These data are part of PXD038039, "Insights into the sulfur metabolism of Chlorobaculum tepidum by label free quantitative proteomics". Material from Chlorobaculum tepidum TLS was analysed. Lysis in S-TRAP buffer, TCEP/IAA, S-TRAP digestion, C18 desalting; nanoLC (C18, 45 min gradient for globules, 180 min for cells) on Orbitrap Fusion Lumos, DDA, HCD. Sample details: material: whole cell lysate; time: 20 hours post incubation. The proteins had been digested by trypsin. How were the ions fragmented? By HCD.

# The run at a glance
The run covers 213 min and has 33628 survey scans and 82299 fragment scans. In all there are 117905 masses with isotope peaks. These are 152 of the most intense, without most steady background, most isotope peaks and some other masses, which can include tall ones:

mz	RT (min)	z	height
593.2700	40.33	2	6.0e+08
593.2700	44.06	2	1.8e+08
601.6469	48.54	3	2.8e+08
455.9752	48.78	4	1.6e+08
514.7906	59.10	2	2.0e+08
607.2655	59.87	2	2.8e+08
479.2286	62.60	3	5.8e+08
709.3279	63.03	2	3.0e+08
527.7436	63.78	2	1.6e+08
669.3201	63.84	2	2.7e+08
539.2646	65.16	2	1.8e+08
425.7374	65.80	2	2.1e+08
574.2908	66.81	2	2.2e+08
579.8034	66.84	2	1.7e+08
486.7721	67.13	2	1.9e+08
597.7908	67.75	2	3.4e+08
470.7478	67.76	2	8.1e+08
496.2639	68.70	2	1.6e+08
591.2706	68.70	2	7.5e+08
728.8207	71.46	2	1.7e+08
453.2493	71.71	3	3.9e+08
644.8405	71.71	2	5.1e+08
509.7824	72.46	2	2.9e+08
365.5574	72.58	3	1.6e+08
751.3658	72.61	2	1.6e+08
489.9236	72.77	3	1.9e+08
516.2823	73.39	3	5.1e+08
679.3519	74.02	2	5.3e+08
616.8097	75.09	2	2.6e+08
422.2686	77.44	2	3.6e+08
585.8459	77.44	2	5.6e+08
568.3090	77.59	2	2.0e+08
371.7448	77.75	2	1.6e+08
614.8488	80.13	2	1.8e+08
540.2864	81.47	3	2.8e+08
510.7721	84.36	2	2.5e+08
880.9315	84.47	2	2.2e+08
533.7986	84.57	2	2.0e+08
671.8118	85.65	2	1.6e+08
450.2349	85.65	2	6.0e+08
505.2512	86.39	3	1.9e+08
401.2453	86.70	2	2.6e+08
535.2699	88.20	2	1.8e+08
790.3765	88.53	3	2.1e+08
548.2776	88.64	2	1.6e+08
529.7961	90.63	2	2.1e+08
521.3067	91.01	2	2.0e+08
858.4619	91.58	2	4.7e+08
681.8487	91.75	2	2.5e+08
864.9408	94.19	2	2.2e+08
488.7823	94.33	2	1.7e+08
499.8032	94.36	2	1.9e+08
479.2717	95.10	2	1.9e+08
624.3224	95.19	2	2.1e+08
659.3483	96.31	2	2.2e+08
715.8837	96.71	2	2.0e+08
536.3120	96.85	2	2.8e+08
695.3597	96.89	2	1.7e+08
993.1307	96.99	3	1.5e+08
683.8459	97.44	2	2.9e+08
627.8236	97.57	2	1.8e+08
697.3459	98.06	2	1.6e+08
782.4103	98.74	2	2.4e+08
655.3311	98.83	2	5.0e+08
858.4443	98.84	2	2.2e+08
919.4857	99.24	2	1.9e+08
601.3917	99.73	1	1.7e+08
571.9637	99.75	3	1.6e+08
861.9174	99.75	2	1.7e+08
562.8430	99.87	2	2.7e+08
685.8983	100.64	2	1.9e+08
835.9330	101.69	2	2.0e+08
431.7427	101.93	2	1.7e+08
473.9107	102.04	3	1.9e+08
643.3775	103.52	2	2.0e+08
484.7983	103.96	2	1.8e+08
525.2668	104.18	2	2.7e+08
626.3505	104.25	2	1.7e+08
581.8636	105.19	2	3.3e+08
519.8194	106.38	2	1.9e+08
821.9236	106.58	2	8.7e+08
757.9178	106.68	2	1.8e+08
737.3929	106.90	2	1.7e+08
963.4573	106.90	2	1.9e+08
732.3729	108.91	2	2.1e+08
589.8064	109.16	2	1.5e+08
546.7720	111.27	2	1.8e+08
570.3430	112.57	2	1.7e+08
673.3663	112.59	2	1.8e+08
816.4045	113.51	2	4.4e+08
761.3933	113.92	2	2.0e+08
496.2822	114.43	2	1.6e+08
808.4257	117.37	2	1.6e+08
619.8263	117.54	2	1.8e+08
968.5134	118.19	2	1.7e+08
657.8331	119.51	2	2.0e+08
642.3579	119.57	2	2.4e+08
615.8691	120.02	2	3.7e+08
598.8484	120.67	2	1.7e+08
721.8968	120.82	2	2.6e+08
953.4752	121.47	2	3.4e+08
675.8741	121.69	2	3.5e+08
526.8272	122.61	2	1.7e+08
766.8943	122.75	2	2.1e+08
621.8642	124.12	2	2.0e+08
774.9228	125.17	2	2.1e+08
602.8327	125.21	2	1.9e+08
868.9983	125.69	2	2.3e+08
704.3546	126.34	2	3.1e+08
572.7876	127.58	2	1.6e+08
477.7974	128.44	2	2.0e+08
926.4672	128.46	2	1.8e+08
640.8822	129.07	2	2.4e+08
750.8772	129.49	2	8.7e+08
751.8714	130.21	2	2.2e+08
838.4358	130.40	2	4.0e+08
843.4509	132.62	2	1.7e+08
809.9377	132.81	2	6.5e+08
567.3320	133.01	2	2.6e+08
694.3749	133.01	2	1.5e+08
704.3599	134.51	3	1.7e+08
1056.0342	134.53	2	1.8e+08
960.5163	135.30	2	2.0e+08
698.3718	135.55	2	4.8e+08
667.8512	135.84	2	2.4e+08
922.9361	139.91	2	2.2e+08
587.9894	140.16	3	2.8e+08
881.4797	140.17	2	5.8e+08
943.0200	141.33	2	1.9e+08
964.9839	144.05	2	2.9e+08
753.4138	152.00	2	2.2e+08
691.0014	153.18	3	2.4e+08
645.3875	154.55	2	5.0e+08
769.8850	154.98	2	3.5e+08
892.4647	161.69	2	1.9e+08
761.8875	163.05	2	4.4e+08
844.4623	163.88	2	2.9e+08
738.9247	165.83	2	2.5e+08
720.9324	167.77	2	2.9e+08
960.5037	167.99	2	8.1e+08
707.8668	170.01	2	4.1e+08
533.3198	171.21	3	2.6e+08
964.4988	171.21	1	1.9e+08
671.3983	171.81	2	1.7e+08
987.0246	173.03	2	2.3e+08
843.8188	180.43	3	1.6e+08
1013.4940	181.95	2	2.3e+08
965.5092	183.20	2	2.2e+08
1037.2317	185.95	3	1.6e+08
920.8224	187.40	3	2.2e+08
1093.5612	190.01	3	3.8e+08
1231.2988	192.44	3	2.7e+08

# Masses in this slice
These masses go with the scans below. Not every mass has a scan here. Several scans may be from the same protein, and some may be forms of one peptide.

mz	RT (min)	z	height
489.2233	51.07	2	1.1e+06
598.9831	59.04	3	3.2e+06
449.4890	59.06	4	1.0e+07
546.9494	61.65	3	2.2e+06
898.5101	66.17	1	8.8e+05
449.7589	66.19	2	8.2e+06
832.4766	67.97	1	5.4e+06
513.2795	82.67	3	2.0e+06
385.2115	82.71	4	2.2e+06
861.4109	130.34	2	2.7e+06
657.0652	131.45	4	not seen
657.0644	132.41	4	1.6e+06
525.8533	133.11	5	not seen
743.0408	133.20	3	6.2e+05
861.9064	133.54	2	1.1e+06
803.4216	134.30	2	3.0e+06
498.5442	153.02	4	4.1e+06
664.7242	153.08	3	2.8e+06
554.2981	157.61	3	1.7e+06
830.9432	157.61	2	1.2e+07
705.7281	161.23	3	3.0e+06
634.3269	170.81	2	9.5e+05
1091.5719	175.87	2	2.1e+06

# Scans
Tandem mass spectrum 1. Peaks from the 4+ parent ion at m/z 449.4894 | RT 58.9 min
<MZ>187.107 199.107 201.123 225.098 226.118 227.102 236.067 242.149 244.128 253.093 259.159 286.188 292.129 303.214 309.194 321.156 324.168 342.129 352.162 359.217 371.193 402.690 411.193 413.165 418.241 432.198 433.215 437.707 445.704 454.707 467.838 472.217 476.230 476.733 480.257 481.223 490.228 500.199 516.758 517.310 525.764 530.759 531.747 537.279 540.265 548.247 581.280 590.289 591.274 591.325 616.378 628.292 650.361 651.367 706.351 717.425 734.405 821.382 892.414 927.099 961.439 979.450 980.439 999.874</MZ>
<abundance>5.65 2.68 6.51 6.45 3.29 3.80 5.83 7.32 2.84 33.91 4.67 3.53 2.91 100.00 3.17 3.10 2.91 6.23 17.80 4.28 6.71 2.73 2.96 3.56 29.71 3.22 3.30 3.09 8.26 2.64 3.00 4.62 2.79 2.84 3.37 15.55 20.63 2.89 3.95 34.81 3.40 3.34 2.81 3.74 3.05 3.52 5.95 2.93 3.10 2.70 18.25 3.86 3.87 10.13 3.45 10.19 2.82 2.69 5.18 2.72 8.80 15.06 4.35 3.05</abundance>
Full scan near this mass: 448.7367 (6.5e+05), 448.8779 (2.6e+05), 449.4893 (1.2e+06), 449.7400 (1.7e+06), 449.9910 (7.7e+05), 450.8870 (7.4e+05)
Ion assignments: [(303.214, "y(2)"), (418.241, "y(3)"), (517.310, "y(4)"), (259.159, "y(4)^2"), (616.378, "y(5)"), (717.425, "y(6)"), (359.217, "y(6)^2"), (253.093, "b(2)"), (352.162, "b(3)"), (480.257, "b(4)"), (706.351, "b(6)"), (821.382, "b(7)"), (411.193, "b(7)^2"), (892.414, "b(8)"), (979.450, "b(9)"), (490.228, "b(9)^2"), (590.289, "b(11)^2"), (286.188, "y(2)-NH3"), (437.707, "b(8)-H2O^2"), (961.439, "b(9)-H2O"), (481.223, "b(9)-H2O^2"), (530.759, "b(10)-H2O^2"), (581.280, "b(11)-H2O^2"), (225.098, "a(2)"), (324.168, "a(3)"), (187.107, "int SV"), (199.107, "int PE-CO"), (201.123, "int VT"), (227.102, "int PE"), (244.128, "int DK"), (342.129, "int PED"), (413.165, "int PEDA"), (500.199, "int PEDAS")]
Peptide: DHVKPEDASVTVVDKR [99%]

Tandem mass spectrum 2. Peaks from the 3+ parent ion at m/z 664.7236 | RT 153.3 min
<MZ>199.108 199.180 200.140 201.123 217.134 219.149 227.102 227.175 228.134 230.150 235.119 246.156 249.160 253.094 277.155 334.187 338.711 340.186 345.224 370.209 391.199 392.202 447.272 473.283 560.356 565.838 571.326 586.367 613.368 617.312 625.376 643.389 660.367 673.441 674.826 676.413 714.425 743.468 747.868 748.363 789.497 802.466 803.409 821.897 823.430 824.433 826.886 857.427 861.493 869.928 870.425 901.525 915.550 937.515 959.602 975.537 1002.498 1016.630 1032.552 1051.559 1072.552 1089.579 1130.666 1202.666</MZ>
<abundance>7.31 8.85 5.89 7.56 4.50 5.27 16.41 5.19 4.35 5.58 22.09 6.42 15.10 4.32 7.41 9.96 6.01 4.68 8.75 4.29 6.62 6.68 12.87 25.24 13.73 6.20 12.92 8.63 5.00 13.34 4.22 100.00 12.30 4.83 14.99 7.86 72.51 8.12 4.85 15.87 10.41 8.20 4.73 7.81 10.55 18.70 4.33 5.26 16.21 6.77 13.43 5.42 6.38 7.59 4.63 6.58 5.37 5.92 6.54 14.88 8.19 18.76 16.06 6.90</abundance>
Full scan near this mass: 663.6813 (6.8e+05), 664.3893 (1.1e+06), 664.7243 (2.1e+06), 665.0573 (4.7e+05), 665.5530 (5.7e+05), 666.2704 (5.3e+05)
Ion assignments: [(246.156, "y(2)"), (345.224, "y(3)"), (473.283, "y(4)"), (586.367, "y(5)"), (643.389, "y(6)"), (714.425, "y(7)"), (861.493, "y(8)"), (975.537, "y(9)"), (1032.552, "y(10)"), (1089.579, "y(11)"), (1202.666, "y(12)"), (230.150, "b(2)"), (676.413, "b(6)"), (338.711, "b(6)^2"), (789.497, "b(7)"), (959.602, "b(9)"), (1016.630, "b(10)"), (1130.666, "b(11)"), (565.838, "b(11)^2"), (1072.552, "y(11)-NH3"), (199.180, "int LI-CO"), (200.140, "int QV-CO"), (227.175, "int LI"), (228.134, "int QV"), (235.119, "int PH"), (334.187, "int PHV"), (370.209, "int AGLQ"), (447.272, "int PHVL"), (560.356, "int PHVLI"), (673.441, "int PHVLIL")]
Peptide: TKPHVLILGGNFAGLQVAR via the M+1 peak [99%]

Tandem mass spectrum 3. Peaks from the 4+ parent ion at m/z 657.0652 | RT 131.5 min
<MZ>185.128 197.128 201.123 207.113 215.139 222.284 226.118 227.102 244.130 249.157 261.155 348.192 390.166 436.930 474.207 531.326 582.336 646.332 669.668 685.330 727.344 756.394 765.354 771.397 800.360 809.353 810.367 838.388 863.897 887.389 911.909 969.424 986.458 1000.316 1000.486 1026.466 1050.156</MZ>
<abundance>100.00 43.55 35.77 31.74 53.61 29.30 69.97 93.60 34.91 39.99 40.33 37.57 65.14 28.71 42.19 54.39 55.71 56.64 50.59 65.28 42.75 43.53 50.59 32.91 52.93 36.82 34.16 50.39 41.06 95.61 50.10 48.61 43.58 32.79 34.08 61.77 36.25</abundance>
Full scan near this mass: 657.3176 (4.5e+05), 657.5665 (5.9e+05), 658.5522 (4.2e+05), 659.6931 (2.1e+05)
Ion assignments: [(261.155, "y(2)"), (685.330, "y(6)"), (800.360, "y(7)"), (887.389, "y(8)"), (986.458, "y(9)"), (911.909, "y(17)^2"), (969.424, "y(18)^2"), (765.354, "y(21)^3"), (185.128, "b(2)"), (244.130, "y(2)-NH3")]
Peptide: LAFDKIDGFAEHGHTVSDGFYGNK [90%]

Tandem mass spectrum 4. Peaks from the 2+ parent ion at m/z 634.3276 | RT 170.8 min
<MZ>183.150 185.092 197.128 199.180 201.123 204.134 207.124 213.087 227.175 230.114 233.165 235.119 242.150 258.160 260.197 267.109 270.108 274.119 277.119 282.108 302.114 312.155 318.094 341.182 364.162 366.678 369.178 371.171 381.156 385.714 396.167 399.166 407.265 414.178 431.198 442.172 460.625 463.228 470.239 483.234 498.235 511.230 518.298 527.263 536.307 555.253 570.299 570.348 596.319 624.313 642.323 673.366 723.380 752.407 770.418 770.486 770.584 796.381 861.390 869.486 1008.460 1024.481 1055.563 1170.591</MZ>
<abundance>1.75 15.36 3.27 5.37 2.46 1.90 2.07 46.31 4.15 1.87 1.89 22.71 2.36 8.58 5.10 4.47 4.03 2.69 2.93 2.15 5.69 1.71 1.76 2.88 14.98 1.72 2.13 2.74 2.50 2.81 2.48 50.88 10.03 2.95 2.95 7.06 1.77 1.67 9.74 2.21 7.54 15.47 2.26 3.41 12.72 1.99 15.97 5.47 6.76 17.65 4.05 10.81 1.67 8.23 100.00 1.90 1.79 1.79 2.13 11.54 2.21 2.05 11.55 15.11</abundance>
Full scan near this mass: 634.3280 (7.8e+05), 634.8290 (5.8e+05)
Ion assignments: [(260.197, "y(2)"), (407.265, "y(3)"), (536.307, "y(4)"), (673.366, "y(5)"), (770.418, "y(6)"), (385.714, "y(6)^2"), (869.486, "y(7)"), (1055.563, "y(8)"), (1170.591, "y(9)"), (213.087, "b(2)"), (399.166, "b(3)"), (498.235, "b(4)"), (366.678, "b(6)^2"), (861.390, "b(7)"), (431.198, "b(7)^2"), (1008.460, "b(8)"), (518.298, "y(4)-H2O"), (752.407, "y(6)-H2O"), (381.156, "b(3)-H2O"), (185.092, "a(2)"), (371.171, "a(3)"), (470.239, "a(4)"), (197.128, "int VP"), (207.124, "int PH-CO"), (235.119, "int PH"), (267.109, "int HE"), (274.119, "int DW-CO"), (277.119, "int EF"), (302.114, "int DW"), (364.162, "int PHE"), (396.167, "int HEF-H2O"), (414.178, "int HEF"), (463.228, "int VPHE"), (511.230, "int PHEF"), (527.263, "int HEFL"), (624.313, "int PHEFL")]
Peptide: PDWVPHEFLK [99%]

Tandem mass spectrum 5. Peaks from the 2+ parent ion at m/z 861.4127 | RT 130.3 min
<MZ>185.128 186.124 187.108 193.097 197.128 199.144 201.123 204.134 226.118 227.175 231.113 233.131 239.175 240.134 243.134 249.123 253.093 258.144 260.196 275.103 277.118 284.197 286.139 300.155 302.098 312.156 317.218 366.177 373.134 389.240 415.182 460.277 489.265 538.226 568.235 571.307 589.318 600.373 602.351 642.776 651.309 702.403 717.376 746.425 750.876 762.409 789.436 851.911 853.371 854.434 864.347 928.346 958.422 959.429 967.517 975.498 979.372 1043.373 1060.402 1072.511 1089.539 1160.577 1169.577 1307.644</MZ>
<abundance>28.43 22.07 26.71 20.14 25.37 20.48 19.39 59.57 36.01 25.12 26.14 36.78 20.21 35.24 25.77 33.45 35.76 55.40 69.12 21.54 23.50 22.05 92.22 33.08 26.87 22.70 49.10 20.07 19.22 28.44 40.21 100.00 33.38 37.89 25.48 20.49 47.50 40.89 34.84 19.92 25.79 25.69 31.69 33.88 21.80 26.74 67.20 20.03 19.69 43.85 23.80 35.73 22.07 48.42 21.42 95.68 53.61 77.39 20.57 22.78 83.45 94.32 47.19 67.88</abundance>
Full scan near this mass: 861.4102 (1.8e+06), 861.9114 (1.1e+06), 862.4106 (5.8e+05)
Ion assignments: [(260.196, "y(2)"), (389.240, "y(3)"), (460.277, "y(4)"), (589.318, "y(5)"), (702.403, "y(6)"), (789.436, "y(7)"), (975.498, "y(9)"), (1089.539, "y(10)"), (1160.577, "y(11)"), (1307.644, "y(12)"), (286.139, "b(3)"), (415.182, "b(4)"), (571.307, "y(5)-H2O"), (1072.511, "y(10)-NH3"), (258.144, "a(3)"), (300.155, "int GIE")]
Peptide: DGIEFANGESIEAELK [99%]
Looks chimeric with: M[Oxidation]IDHGENDDKIIAVAADDM[Oxidation]SVSDIHDIGDLGK/4 at m/z 861.15, with y(2) 204.134, y(3) 317.218, y(5) 489.265, y(6) 602.351, y(7) 717.376, y(8) 854.434, b(8) 928.346, y(9) 967.517, b(9) 1043.373, y(11) 1169.577

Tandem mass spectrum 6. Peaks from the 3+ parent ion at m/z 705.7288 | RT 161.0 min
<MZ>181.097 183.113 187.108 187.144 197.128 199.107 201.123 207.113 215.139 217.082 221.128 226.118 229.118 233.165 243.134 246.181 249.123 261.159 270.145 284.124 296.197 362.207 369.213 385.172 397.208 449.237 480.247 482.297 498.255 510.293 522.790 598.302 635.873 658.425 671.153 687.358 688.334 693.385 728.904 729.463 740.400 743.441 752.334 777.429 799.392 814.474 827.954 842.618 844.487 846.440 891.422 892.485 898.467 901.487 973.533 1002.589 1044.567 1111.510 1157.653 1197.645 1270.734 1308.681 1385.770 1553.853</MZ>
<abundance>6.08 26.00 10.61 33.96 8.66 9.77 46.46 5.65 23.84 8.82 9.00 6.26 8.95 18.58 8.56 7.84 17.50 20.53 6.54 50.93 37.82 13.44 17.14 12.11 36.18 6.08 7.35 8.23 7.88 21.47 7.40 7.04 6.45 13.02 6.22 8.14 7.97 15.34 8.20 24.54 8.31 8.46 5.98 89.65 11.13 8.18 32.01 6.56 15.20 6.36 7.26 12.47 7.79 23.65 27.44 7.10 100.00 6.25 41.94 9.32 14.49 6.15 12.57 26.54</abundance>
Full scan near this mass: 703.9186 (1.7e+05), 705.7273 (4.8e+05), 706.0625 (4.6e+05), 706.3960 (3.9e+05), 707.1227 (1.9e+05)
Ion assignments: [(246.181, "y(2)"), (658.425, "y(6)"), (729.463, "y(7)"), (844.487, "y(8)"), (973.533, "y(9)"), (1044.567, "y(10)"), (522.790, "y(10)^2"), (1157.653, "y(11)"), (1270.734, "y(12)"), (635.873, "y(12)^2"), (1385.770, "y(13)"), (693.385, "y(13)^2"), (728.904, "y(14)^2"), (1553.853, "y(15)"), (777.429, "y(15)^2"), (827.954, "y(16)^2"), (901.487, "y(17)^2"), (201.123, "b(2)"), (892.485, "y(17)-H2O^2"), (183.113, "b(2)-H2O"), (296.197, "b(3)-H2O"), (181.097, "int TP-H2O"), (187.144, "int TI-CO"), (197.128, "int TI-H2O"), (199.107, "int TP"), (215.139, "int TI"), (221.128, "int FT-CO"), (229.118, "int DL"), (233.165, "int IF-CO"), (249.123, "int FT"), (261.159, "int IF"), (270.145, "int TPA"), (284.124, "int PAD"), (362.207, "int TIF"), (385.172, "int TPAD"), (397.208, "int PADL"), (510.293, "int PADLI")]
Peptide: VTIFTPADLIAEDAGKNIVK [99%]

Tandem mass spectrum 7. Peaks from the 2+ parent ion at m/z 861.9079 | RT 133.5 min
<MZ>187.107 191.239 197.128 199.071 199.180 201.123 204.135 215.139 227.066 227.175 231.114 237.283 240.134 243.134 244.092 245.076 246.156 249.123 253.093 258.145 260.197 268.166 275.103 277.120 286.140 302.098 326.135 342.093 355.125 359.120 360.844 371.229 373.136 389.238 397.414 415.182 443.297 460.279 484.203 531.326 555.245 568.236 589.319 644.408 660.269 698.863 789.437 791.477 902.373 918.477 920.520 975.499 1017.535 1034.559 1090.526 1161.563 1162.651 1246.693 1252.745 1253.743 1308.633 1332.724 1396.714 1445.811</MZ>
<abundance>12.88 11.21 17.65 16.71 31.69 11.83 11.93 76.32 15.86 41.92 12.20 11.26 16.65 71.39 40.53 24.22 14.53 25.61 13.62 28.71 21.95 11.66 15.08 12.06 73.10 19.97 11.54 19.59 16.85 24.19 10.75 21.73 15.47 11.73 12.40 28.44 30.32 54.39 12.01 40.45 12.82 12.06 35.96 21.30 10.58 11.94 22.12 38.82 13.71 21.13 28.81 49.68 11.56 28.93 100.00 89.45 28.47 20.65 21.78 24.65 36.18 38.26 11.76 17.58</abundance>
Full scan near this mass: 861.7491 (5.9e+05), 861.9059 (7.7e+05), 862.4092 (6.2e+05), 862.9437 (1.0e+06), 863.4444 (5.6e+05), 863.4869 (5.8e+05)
Against scan 5, this peptide measures about 0.99 Da heavier. Shared peaks include that scan's b(3), b(4), y(2), y(3), y(4), y(5), y(7) and y(9). Shifted by that mass: scan 5's y(10) to 1090.526, y(11) to 1161.563, y(12) to 1308.633.
Ion assignments: [(260.197, "y(2)"), (389.238, "y(3)"), (460.279, "y(4)"), (589.319, "y(5)"), (789.437, "y(7)"), (918.477, "y(8)"), (975.499, "y(9)"), (1090.526, "y(10)"), (1161.563, "y(11)"), (1308.633, "y(12)"), (286.140, "b(3)"), (415.182, "b(4)"), (371.229, "y(3)-H2O"), (258.145, "a(3)"), (244.092, "int AN[Deamidated]G"), (302.098, "int N[Deamidated]GE"), (373.136, "int AN[Deamidated]GE")]
Peptide: DGIEFAN[Deamidated]GESIEAELK [99%]

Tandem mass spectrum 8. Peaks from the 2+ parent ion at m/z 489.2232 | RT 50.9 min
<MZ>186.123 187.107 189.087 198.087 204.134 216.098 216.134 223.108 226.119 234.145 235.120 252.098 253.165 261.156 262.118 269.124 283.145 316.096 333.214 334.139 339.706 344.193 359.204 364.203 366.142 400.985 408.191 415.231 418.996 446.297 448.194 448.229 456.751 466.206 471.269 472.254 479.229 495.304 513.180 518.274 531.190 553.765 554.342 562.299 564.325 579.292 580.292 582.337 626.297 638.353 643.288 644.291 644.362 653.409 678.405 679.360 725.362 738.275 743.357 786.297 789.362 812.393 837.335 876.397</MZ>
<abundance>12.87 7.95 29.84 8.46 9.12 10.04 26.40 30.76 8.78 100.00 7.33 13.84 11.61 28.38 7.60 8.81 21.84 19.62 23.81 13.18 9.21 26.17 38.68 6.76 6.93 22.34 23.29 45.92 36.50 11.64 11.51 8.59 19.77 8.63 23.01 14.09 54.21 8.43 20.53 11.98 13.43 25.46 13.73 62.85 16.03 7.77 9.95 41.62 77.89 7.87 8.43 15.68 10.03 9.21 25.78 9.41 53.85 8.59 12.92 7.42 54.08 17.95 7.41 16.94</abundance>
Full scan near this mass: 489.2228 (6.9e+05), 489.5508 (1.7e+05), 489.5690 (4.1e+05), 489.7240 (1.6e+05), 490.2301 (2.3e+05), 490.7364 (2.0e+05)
Ion assignments: [(204.134, "y(2)"), (261.156, "y(3)"), (408.191, "y(4)"), (479.229, "y(5)"), (626.297, "y(6)"), (789.362, "y(7)"), (876.397, "y(8)"), (189.087, "b(2)"), (186.123, "y(2)-H2O"), (187.107, "y(2)-NH3"), (344.193, "y(4)-CH4SO"), (415.231, "y(5)-CH4SO"), (562.299, "y(6)-CH4SO"), (725.362, "y(7)-CH4SO"), (812.393, "y(8)-CH4SO"), (334.139, "b(3)-H2O")]
Peptide: TSYFAM[Oxidation]GGK [99%]

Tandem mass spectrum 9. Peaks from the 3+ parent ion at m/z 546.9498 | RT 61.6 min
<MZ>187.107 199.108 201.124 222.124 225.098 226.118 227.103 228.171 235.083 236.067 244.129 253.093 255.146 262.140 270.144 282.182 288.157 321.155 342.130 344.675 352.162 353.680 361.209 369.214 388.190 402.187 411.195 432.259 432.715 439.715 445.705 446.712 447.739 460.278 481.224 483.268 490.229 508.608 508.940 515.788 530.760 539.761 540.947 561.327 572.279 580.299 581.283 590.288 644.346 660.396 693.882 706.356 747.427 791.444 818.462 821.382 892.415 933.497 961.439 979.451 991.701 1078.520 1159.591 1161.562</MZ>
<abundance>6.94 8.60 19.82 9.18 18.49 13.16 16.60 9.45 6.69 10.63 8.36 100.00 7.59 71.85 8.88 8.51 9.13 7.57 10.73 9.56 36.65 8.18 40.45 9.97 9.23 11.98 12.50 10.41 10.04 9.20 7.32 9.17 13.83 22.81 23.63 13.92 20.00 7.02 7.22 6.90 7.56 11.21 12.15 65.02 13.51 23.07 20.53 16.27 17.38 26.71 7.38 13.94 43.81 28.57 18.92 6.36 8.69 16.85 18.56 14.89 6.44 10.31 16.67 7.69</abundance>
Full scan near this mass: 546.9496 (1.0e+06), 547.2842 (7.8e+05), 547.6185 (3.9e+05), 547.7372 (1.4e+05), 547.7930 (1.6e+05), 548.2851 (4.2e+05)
Compared with scan 1, the neutral mass is about 156.10 Da lighter. Shared peaks include scan 1's b(3), b(6), b(7), b(7)^2, b(8), b(9), b(9)^2 and b(11)^2. Shifted by that mass: that scan's y(3) to 262.140 (y(2) here), y(4) to 361.209 (y(3) here), y(5) to 460.278 (y(4) here), y(6) to 561.327 (y(5) here).
Ion assignments: [(262.140, "y(2)"), (361.209, "y(3)"), (460.278, "y(4)"), (561.327, "y(5)"), (660.396, "y(6)"), (747.427, "y(7)"), (818.462, "y(8)"), (933.497, "y(9)"), (1159.591, "y(11)"), (580.299, "y(11)^2"), (644.346, "y(12)^2"), (693.882, "y(13)^2"), (508.608, "y(14)^3"), (253.093, "b(2)"), (352.162, "b(3)"), (706.356, "b(6)"), (353.680, "b(6)^2"), (821.382, "b(7)"), (411.195, "b(7)^2"), (892.415, "b(8)"), (446.712, "b(8)^2"), (979.451, "b(9)"), (490.229, "b(9)^2"), (1078.520, "b(10)"), (539.761, "b(10)^2"), (590.288, "b(11)^2"), (244.129, "y(2)-H2O"), (235.083, "b(2)-H2O"), (344.675, "b(6)-H2O^2"), (402.187, "b(7)-H2O^2"), (961.439, "b(9)-H2O"), (481.224, "b(9)-H2O^2"), (530.760, "b(10)-H2O^2"), (1161.562, "b(11)-H2O"), (581.283, "b(11)-H2O^2"), (225.098, "a(2)"), (540.947, "prec-H2O^3"), (187.107, "int SV"), (199.108, "int PE-CO"), (201.124, "int VT"), (227.103, "int PE"), (228.171, "int VK"), (270.144, "int SVT-H2O"), (288.157, "int SVT"), (342.130, "int PED"), (508.940, "y(14)^3 iso1")]
Peptide: DHVKPEDASVTVVDK [99%]

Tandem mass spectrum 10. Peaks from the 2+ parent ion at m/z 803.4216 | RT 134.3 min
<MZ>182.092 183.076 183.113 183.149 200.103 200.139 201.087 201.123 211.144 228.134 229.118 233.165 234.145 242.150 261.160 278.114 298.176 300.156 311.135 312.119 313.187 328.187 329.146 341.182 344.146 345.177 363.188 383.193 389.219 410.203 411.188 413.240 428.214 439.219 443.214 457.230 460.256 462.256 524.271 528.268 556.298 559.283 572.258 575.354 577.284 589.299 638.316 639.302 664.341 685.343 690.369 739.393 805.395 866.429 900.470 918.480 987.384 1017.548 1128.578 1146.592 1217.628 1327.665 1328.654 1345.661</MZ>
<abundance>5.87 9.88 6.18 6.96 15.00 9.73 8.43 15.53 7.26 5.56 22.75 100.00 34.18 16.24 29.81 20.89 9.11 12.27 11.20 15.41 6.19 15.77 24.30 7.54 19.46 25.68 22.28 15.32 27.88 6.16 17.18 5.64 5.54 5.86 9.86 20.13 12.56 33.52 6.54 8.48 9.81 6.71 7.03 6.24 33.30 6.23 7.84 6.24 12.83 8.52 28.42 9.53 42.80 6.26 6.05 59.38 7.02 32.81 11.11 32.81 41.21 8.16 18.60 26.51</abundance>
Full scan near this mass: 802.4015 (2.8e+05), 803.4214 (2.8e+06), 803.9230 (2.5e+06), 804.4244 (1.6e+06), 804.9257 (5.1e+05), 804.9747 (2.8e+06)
Ion assignments: [(234.145, "y(2)"), (363.188, "y(3)"), (462.256, "y(4)"), (577.284, "y(5)"), (690.369, "y(6)"), (805.395, "y(7)"), (918.480, "y(8)"), (1017.548, "y(9)"), (1146.592, "y(10)"), (1217.628, "y(11)"), (261.160, "b(2)"), (389.219, "b(3)"), (460.256, "b(4)"), (589.299, "b(5)"), (345.177, "y(3)-H2O"), (900.470, "y(8)-H2O"), (1128.578, "y(10)-H2O"), (1327.665, "y(12)-H2O"), (1328.654, "y(12)-NH3"), (664.341, "y(12)-H2O^2"), (233.165, "a(2)"), (183.076, "int AE-H2O"), (200.103, "int QA"), (201.087, "int AE"), (201.123, "int EV-CO"), (229.118, "int EV"), (242.150, "int IQ"), (300.156, "int AEV"), (311.135, "int QAE-H2O"), (313.187, "int IQA"), (328.187, "int VLD"), (329.146, "int QAE"), (344.146, "int DID"), (413.240, "int AEVL"), (428.214, "int QAEV"), (443.214, "int DIDV"), (457.230, "int EVLD")]
Peptide: FIQAEVLDIDVESK [99%]

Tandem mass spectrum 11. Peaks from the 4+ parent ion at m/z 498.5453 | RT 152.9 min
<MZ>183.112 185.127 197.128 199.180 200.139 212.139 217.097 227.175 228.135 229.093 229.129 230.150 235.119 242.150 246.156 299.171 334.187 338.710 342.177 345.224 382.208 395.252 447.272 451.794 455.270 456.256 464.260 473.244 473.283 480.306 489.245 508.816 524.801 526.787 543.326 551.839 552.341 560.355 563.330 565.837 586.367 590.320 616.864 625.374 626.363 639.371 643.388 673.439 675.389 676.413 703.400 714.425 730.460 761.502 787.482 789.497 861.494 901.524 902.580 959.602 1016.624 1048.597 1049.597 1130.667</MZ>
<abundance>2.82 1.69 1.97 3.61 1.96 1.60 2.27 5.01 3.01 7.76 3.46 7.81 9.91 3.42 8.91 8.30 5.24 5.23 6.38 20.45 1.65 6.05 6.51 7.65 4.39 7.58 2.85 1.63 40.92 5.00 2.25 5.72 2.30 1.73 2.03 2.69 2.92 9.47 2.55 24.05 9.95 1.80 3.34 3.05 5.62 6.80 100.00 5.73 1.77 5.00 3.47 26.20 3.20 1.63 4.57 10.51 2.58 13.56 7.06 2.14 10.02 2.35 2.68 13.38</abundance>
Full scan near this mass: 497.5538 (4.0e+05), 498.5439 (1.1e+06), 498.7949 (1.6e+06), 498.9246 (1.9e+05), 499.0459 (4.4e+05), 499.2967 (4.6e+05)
Ion assignments: [(246.156, "y(2)"), (345.224, "y(3)"), (473.283, "y(4)"), (586.367, "y(5)"), (643.388, "y(6)"), (714.425, "y(7)"), (861.494, "y(8)"), (230.150, "b(2)"), (464.260, "b(4)"), (563.330, "b(5)"), (676.413, "b(6)"), (338.710, "b(6)^2"), (789.497, "b(7)"), (395.252, "b(7)^2"), (902.580, "b(8)"), (451.794, "b(8)^2"), (959.602, "b(9)"), (480.306, "b(9)^2"), (1016.624, "b(10)"), (508.816, "b(10)^2"), (1130.667, "b(11)"), (565.837, "b(11)^2"), (639.371, "b(12)^2"), (703.400, "b(14)^2"), (229.129, "y(2)-NH3"), (455.270, "y(4)-H2O"), (456.256, "y(4)-NH3"), (626.363, "y(6)-NH3"), (212.139, "b(2)-H2O"), (761.502, "a(7)"), (199.180, "int LI-CO"), (200.139, "int QV-CO"), (227.175, "int LI"), (228.135, "int QV"), (229.093, "int GGN"), (235.119, "int PH"), (242.150, "int LQ"), (299.171, "int GLQ"), (334.187, "int PHV"), (342.177, "int LGGN"), (447.272, "int PHVL"), (560.355, "int PHVLI"), (673.439, "int PHVLIL")]
Peptide: TKPHVLILGGNFAGLQVAR [99%]

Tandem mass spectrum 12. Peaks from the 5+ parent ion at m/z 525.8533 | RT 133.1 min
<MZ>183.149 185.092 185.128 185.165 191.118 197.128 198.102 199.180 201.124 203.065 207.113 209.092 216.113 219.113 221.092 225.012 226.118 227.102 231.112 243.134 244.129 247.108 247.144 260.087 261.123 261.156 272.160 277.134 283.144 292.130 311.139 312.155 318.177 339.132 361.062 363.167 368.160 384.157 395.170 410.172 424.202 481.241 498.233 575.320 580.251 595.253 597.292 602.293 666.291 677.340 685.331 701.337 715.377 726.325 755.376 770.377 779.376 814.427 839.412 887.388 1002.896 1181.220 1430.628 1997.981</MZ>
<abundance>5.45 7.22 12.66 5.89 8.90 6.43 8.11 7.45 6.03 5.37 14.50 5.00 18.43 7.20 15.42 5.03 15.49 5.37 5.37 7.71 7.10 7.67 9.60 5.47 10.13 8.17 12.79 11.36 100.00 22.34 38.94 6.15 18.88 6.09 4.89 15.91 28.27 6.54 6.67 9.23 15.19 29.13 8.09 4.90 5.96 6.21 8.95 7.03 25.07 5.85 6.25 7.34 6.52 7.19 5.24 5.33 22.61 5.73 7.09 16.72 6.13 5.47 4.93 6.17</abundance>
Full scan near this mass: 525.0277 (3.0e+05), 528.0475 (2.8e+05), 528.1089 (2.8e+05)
Same neutral mass as scan 3, at another charge, but 2 min later. Recurring here: scan 3's b(2), y(2), y(6) and y(8).
Ion assignments: [(261.156, "y(2)"), (318.177, "y(3)"), (481.241, "y(4)"), (685.331, "y(6)"), (887.388, "y(8)"), (185.128, "b(2)"), (575.320, "b(5)"), (701.337, "b(13)^2"), (244.129, "y(2)-NH3")]
Peptide: LAFDKIDGFAEHGHTVSDGFYGNK [90%]

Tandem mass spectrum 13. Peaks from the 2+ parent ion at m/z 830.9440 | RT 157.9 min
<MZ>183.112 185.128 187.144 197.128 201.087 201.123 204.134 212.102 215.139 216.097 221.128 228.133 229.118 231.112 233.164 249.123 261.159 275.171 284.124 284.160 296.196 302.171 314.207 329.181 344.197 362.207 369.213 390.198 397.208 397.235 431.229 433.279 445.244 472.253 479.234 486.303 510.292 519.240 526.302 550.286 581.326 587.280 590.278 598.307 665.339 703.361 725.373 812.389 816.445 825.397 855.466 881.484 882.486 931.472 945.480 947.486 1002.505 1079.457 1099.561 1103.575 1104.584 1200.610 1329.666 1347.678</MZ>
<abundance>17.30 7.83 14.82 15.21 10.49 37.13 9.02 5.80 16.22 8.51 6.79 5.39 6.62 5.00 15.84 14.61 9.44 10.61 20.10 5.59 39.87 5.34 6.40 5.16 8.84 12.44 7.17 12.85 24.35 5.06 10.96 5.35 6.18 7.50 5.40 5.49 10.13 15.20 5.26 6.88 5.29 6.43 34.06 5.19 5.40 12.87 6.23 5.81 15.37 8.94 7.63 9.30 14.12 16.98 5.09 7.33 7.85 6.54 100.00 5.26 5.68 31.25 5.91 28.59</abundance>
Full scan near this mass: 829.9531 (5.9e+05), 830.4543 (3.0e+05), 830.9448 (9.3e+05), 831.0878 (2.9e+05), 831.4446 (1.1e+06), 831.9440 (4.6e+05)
Against scan 6, this peptide measures about 454.29 Da lighter. Shared peaks include that scan's b(2). Moved by the same mass: scan 6's y(6) to 204.134 (y(2) here), y(7) to 275.171 (y(3) here), y(8) to 390.198 (y(4) here), y(9) to 519.240 (y(5) here), y(10) to 590.278 (y(6) here).
Ion assignments: [(204.134, "y(2)"), (275.171, "y(3)"), (390.198, "y(4)"), (519.240, "y(5)"), (590.278, "y(6)"), (703.361, "y(7)"), (816.445, "y(8)"), (931.472, "y(9)"), (1002.505, "y(10)"), (1099.561, "y(11)"), (550.286, "y(11)^2"), (1200.610, "y(12)"), (1347.678, "y(13)"), (201.123, "b(2)"), (314.207, "b(3)"), (1329.666, "y(13)-H2O"), (665.339, "y(13)-H2O^2"), (183.112, "b(2)-H2O"), (296.196, "b(3)-H2O"), (185.128, "int IA"), (187.144, "int TI-CO"), (197.128, "int TI-H2O"), (201.087, "int AE"), (215.139, "int TI"), (221.128, "int FT-CO"), (229.118, "int DL"), (231.112, "int FT-H2O"), (233.164, "int IF-CO"), (249.123, "int FT"), (261.159, "int IF"), (284.124, "int PAD"), (344.197, "int TIF-H2O"), (362.207, "int TIF"), (397.208, "int PADL"), (510.292, "int PADLI"), (581.326, "int PADLIA")]
Peptide: VTIFTPADLIAEDAGK [99%]

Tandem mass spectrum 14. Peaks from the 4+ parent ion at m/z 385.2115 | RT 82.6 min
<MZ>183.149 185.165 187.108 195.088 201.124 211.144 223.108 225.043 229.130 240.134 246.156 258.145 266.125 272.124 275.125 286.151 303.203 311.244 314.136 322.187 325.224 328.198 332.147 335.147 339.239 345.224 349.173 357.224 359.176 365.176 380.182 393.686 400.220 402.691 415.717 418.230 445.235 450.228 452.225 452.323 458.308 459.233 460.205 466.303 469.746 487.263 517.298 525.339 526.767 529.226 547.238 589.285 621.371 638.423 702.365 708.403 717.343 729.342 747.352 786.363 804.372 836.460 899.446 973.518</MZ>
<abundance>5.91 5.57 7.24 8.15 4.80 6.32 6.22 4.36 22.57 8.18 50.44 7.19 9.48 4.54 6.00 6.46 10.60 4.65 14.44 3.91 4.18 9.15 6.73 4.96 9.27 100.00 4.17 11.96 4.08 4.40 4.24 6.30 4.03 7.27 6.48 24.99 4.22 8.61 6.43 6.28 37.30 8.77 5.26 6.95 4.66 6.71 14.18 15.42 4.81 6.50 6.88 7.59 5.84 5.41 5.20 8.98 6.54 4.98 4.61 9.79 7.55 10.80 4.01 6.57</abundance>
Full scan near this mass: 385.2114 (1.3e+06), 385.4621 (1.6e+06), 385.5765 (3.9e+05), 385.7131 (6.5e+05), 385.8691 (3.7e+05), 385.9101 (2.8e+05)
Ion assignments: [(246.156, "y(2)"), (345.224, "y(3)"), (458.308, "y(4)"), (621.371, "y(5)"), (708.403, "y(6)"), (836.460, "y(7)"), (973.518, "y(8)"), (487.263, "y(8)^2"), (258.145, "b(3)"), (702.365, "b(7)"), (415.717, "b(8)^2"), (459.233, "b(9)^2"), (229.130, "y(2)-NH3"), (328.198, "y(3)-NH3"), (240.134, "b(3)-H2O"), (899.446, "b(9)-H2O"), (450.228, "b(9)-H2O^2"), (195.088, "int GH"), (201.124, "int SI"), (266.125, "int HQ"), (275.125, "int HH"), (332.147, "int GHH"), (460.205, "int GHHQ")]
Peptide: LGSIGHHQSYIVAR [99%]

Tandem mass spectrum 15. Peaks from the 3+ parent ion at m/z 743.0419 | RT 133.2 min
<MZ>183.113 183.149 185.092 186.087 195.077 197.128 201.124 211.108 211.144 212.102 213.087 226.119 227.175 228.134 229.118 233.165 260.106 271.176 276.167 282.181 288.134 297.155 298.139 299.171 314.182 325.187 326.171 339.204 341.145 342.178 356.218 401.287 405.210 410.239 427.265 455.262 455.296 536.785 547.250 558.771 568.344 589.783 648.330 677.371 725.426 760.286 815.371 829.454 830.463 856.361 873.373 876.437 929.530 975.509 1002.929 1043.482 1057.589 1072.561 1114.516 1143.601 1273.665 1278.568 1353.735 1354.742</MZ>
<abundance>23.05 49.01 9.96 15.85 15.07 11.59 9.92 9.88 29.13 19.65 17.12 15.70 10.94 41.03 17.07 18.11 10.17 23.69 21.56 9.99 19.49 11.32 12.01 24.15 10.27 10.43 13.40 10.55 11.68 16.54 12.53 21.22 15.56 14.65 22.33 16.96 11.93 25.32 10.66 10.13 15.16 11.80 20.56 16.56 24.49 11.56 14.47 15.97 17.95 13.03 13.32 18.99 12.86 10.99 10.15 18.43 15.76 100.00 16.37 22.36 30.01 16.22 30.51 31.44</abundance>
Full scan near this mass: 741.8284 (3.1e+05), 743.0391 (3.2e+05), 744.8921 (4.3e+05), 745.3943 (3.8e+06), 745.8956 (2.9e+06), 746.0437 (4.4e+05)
Ion assignments: [(276.167, "y(2)"), (405.210, "y(3)"), (648.330, "y(5)"), (876.437, "y(7)"), (975.509, "y(8)"), (1072.561, "y(9)"), (536.785, "y(9)^2"), (1143.601, "y(10)"), (1353.735, "y(12)"), (677.371, "y(12)^2"), (212.102, "b(2)"), (760.286, "b(7)"), (873.373, "b(8)"), (195.077, "b(2)-NH3"), (282.181, "int PLA"), (339.204, "int QLP"), (1354.742, "y(12) iso1")]
Peptide: NPDSSMQLPLAPVLDKDETR via the M+1 peak [99%]

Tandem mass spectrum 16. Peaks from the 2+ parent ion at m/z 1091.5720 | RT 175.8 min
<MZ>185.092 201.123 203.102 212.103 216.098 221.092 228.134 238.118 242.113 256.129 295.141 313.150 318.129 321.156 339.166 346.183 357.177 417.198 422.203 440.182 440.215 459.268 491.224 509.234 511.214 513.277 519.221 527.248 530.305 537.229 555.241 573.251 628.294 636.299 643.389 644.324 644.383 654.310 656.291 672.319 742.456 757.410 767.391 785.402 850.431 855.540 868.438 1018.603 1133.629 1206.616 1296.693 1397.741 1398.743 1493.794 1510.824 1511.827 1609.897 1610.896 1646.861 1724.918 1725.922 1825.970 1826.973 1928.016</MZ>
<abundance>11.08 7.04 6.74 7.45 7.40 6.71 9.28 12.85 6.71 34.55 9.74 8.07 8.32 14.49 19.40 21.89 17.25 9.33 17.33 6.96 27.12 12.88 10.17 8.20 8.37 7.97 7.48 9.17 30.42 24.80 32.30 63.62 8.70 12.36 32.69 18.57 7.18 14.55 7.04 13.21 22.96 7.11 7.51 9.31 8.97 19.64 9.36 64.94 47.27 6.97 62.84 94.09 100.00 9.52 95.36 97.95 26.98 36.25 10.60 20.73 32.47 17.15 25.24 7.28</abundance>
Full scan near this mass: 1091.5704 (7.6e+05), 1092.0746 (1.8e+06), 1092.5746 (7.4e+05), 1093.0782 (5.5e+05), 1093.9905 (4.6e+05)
Ion assignments: [(346.183, "y(3)"), (459.268, "y(4)"), (530.305, "y(5)"), (643.389, "y(6)"), (742.456, "y(7)"), (855.540, "y(8)"), (1018.603, "y(9)"), (1133.629, "y(10)"), (1296.693, "y(11)"), (1397.741, "y(12)"), (1510.824, "y(13)"), (1609.897, "y(14)"), (1724.918, "y(15)"), (1825.970, "y(16)"), (256.129, "b(3)"), (357.177, "b(4)"), (573.251, "b(6)"), (672.319, "b(7)"), (785.402, "b(8)"), (513.277, "y(5)-NH3"), (1493.794, "y(13)-NH3"), (238.118, "b(3)-H2O"), (339.166, "b(4)-H2O"), (440.215, "b(5)-H2O"), (555.241, "b(6)-H2O"), (654.310, "b(7)-H2O"), (767.391, "b(8)-H2O"), (868.438, "b(9)-H2O"), (228.134, "a(3)"), (644.324, "a(7)"), (757.410, "a(8)"), (185.092, "int TT-H2O"), (203.102, "int TT"), (318.129, "int TTD"), (417.198, "int TTDV"), (1398.743, "y(12) iso1"), (1511.827, "y(13) iso1"), (1610.896, "y(14) iso1"), (1725.922, "y(15) iso1"), (1826.973, "y(16) iso1")]
Peptide: PGTTTDVLTYDYLVIALGNR [99%]

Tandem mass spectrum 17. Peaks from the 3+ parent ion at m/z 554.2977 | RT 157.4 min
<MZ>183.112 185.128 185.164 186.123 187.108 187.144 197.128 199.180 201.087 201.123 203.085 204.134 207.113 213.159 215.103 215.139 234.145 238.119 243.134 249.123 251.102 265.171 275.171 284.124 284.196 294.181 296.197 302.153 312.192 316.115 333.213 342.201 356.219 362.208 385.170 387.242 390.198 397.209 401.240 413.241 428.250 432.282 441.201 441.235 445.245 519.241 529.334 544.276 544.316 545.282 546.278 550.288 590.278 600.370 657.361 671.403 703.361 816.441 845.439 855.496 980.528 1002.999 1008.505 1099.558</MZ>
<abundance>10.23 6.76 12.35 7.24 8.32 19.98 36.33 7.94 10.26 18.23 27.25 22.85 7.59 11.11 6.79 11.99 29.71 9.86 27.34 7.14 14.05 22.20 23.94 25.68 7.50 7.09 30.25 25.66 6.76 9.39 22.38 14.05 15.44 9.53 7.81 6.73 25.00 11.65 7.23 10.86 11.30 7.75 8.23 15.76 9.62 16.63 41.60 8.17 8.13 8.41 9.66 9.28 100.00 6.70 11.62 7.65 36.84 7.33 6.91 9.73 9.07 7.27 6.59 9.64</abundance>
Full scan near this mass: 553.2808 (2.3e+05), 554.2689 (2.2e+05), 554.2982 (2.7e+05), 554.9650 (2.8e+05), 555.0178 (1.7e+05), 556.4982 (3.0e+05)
Same neutral mass as scan 13, in a different charge state. Recurring here: that scan's y(3), y(4), y(5), y(6), y(7), y(8), y(11) and y(11)^2.
Ion assignments: [(204.134, "y(2)"), (275.171, "y(3)"), (390.198, "y(4)"), (519.241, "y(5)"), (590.278, "y(6)"), (703.361, "y(7)"), (816.441, "y(8)"), (1099.558, "y(11)"), (550.288, "y(11)^2"), (201.123, "b(2)"), (845.439, "b(8)"), (186.123, "y(2)-H2O"), (187.108, "y(2)-NH3"), (183.112, "b(2)-H2O"), (296.197, "b(3)-H2O"), (544.316, "b(5)-H2O"), (284.124, "int PAD"), (316.115, "int AED"), (342.201, "int DLI"), (362.208, "int TIF"), (385.170, "int TPAD"), (397.209, "int PADL"), (413.241, "int ADLI")]
Peptide: VTIFTPADLIAEDAGK [99%]

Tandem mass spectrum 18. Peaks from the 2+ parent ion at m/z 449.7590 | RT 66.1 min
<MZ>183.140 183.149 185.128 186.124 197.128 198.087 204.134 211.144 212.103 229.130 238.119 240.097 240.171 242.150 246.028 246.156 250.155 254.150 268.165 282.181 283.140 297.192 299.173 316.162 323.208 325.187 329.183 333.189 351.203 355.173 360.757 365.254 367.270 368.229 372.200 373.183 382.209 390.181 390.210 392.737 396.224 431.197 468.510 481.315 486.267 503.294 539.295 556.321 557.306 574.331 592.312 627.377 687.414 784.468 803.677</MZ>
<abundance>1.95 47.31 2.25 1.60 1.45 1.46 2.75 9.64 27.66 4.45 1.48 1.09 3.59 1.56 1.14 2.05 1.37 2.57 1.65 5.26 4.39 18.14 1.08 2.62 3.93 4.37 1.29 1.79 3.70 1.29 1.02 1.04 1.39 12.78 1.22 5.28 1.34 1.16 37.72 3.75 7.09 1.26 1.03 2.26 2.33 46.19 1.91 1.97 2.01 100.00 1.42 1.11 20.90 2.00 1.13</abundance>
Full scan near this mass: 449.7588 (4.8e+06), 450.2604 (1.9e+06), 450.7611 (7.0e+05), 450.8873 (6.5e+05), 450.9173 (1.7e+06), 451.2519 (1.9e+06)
Ion assignments: [(246.156, "y(2)"), (333.189, "y(3)"), (390.210, "y(4)"), (503.294, "y(5)"), (574.331, "y(6)"), (687.414, "y(7)"), (784.468, "y(8)"), (392.737, "y(8)^2"), (212.103, "b(3)"), (325.187, "b(4)"), (396.224, "b(5)"), (229.130, "y(2)-NH3"), (316.162, "y(3)-NH3"), (372.200, "y(4)-H2O"), (373.183, "y(4)-NH3"), (486.267, "y(5)-NH3"), (556.321, "y(6)-H2O"), (557.306, "y(6)-NH3"), (297.192, "a(4)"), (368.229, "a(5)"), (183.149, "int PI-CO"), (185.128, "int IA"), (211.144, "int PI"), (242.150, "int AIG"), (268.165, "int GPI"), (282.181, "int PIA"), (329.183, "int AIGS")]
Peptide: GGPIAIGSAR [99%]

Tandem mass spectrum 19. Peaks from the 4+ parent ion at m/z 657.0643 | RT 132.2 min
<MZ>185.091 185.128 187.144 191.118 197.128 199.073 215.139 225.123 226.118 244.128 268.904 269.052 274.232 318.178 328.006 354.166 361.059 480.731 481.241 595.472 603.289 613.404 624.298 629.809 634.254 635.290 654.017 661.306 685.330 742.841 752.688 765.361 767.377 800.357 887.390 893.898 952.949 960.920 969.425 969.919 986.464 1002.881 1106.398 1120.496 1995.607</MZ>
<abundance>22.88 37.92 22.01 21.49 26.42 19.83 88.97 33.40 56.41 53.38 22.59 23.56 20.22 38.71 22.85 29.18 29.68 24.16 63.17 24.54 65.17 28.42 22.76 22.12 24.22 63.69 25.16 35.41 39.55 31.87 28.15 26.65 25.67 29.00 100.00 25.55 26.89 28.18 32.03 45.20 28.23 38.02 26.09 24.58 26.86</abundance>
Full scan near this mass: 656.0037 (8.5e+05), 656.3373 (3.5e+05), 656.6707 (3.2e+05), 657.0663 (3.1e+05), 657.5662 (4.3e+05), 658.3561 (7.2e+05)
The same neutral mass as scan 12, at another charge. The peaks in common include that scan's b(2), y(3), y(4), y(6) and y(8).
Ion assignments: [(318.178, "y(3)"), (481.241, "y(4)"), (685.330, "y(6)"), (800.357, "y(7)"), (887.390, "y(8)"), (986.464, "y(9)"), (969.425, "y(18)^2"), (765.361, "y(21)^3"), (185.128, "b(2)"), (244.128, "y(2)-NH3"), (960.920, "y(18)-NH3^2"), (969.919, "y(18)^2 iso1")]
Peptide: LAFDKIDGFAEHGHTVSDGFYGNK [90%]

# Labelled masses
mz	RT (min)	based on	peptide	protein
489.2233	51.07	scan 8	TSYFAM[Oxidation]GGK	Sulfide-quinone reductase, putative (Q8KE17)
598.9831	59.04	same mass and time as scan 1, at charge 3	DHVKPEDASVTVVDKR	Sulfide-quinone reductase, putative (Q8KE17)
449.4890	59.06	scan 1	DHVKPEDASVTVVDKR	Sulfide-quinone reductase, putative (Q8KE17)
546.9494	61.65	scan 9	DHVKPEDASVTVVDK	Sulfide-quinone reductase, putative (Q8KE17)
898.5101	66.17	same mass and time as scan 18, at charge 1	GGPIAIGSAR	Sulfide-quinone reductase, putative (Q8KE17)
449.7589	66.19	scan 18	GGPIAIGSAR	Sulfide-quinone reductase, putative (Q8KE17)
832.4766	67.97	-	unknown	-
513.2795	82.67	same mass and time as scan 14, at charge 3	LGSIGHHQSYIVAR	Sulfide-quinone reductase, putative (Q8KE17)
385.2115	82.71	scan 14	LGSIGHHQSYIVAR	Sulfide-quinone reductase, putative (Q8KE17)
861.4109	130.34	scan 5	DGIEFANGESIEAELK	Sulfide-quinone reductase, putative (Q8KE17)
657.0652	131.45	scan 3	LAFDKIDGFAEHGHTVSDGFYGNK	Sulfide-quinone reductase, putative (Q8KE17)
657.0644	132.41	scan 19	LAFDKIDGFAEHGHTVSDGFYGNK	Sulfide-quinone reductase, putative (Q8KE17)
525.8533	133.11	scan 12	LAFDKIDGFAEHGHTVSDGFYGNK	Sulfide-quinone reductase, putative (Q8KE17)
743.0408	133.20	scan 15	NPDSSMQLPLAPVLDKDETR via the M+1 peak	Sulfide-quinone reductase, putative (Q8KE17)
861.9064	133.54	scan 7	DGIEFAN[Deamidated]GESIEAELK	Sulfide-quinone reductase, putative (Q8KE17)
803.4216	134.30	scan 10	FIQAEVLDIDVESK	Sulfide-quinone reductase, putative (Q8KE17)
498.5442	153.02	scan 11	TKPHVLILGGNFAGLQVAR	Sulfide-quinone reductase, putative (Q8KE17)
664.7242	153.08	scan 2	TKPHVLILGGNFAGLQVAR via the M+1 peak	Sulfide-quinone reductase, putative (Q8KE17)
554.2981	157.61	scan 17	VTIFTPADLIAEDAGK	Sulfide-quinone reductase, putative (Q8KE17)
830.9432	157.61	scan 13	VTIFTPADLIAEDAGK	Sulfide-quinone reductase, putative (Q8KE17)
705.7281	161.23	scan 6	VTIFTPADLIAEDAGKNIVK	Sulfide-quinone reductase, putative (Q8KE17)
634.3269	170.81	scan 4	PDWVPHEFLK	Sulfide-quinone reductase, putative (Q8KE17)
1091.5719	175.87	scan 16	PGTTTDVLTYDYLVIALGNR	Sulfide-quinone reductase, putative (Q8KE17)

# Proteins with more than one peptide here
- Scans 1, 2, 3, 4, 5, 6, 7, 8, 9, 10, 11, 12, 13, 14, 15, 16, 17, 18 and 19: 14 peptides of Sulfide-quinone reductase, putative (CT0876, Q8KE17). These scans cover residues 3-21, 25-40, 58-91, 101-144, 156-165, 210-229, 255-270, 274-283, 322-335 and 400-408 of its 425 residues.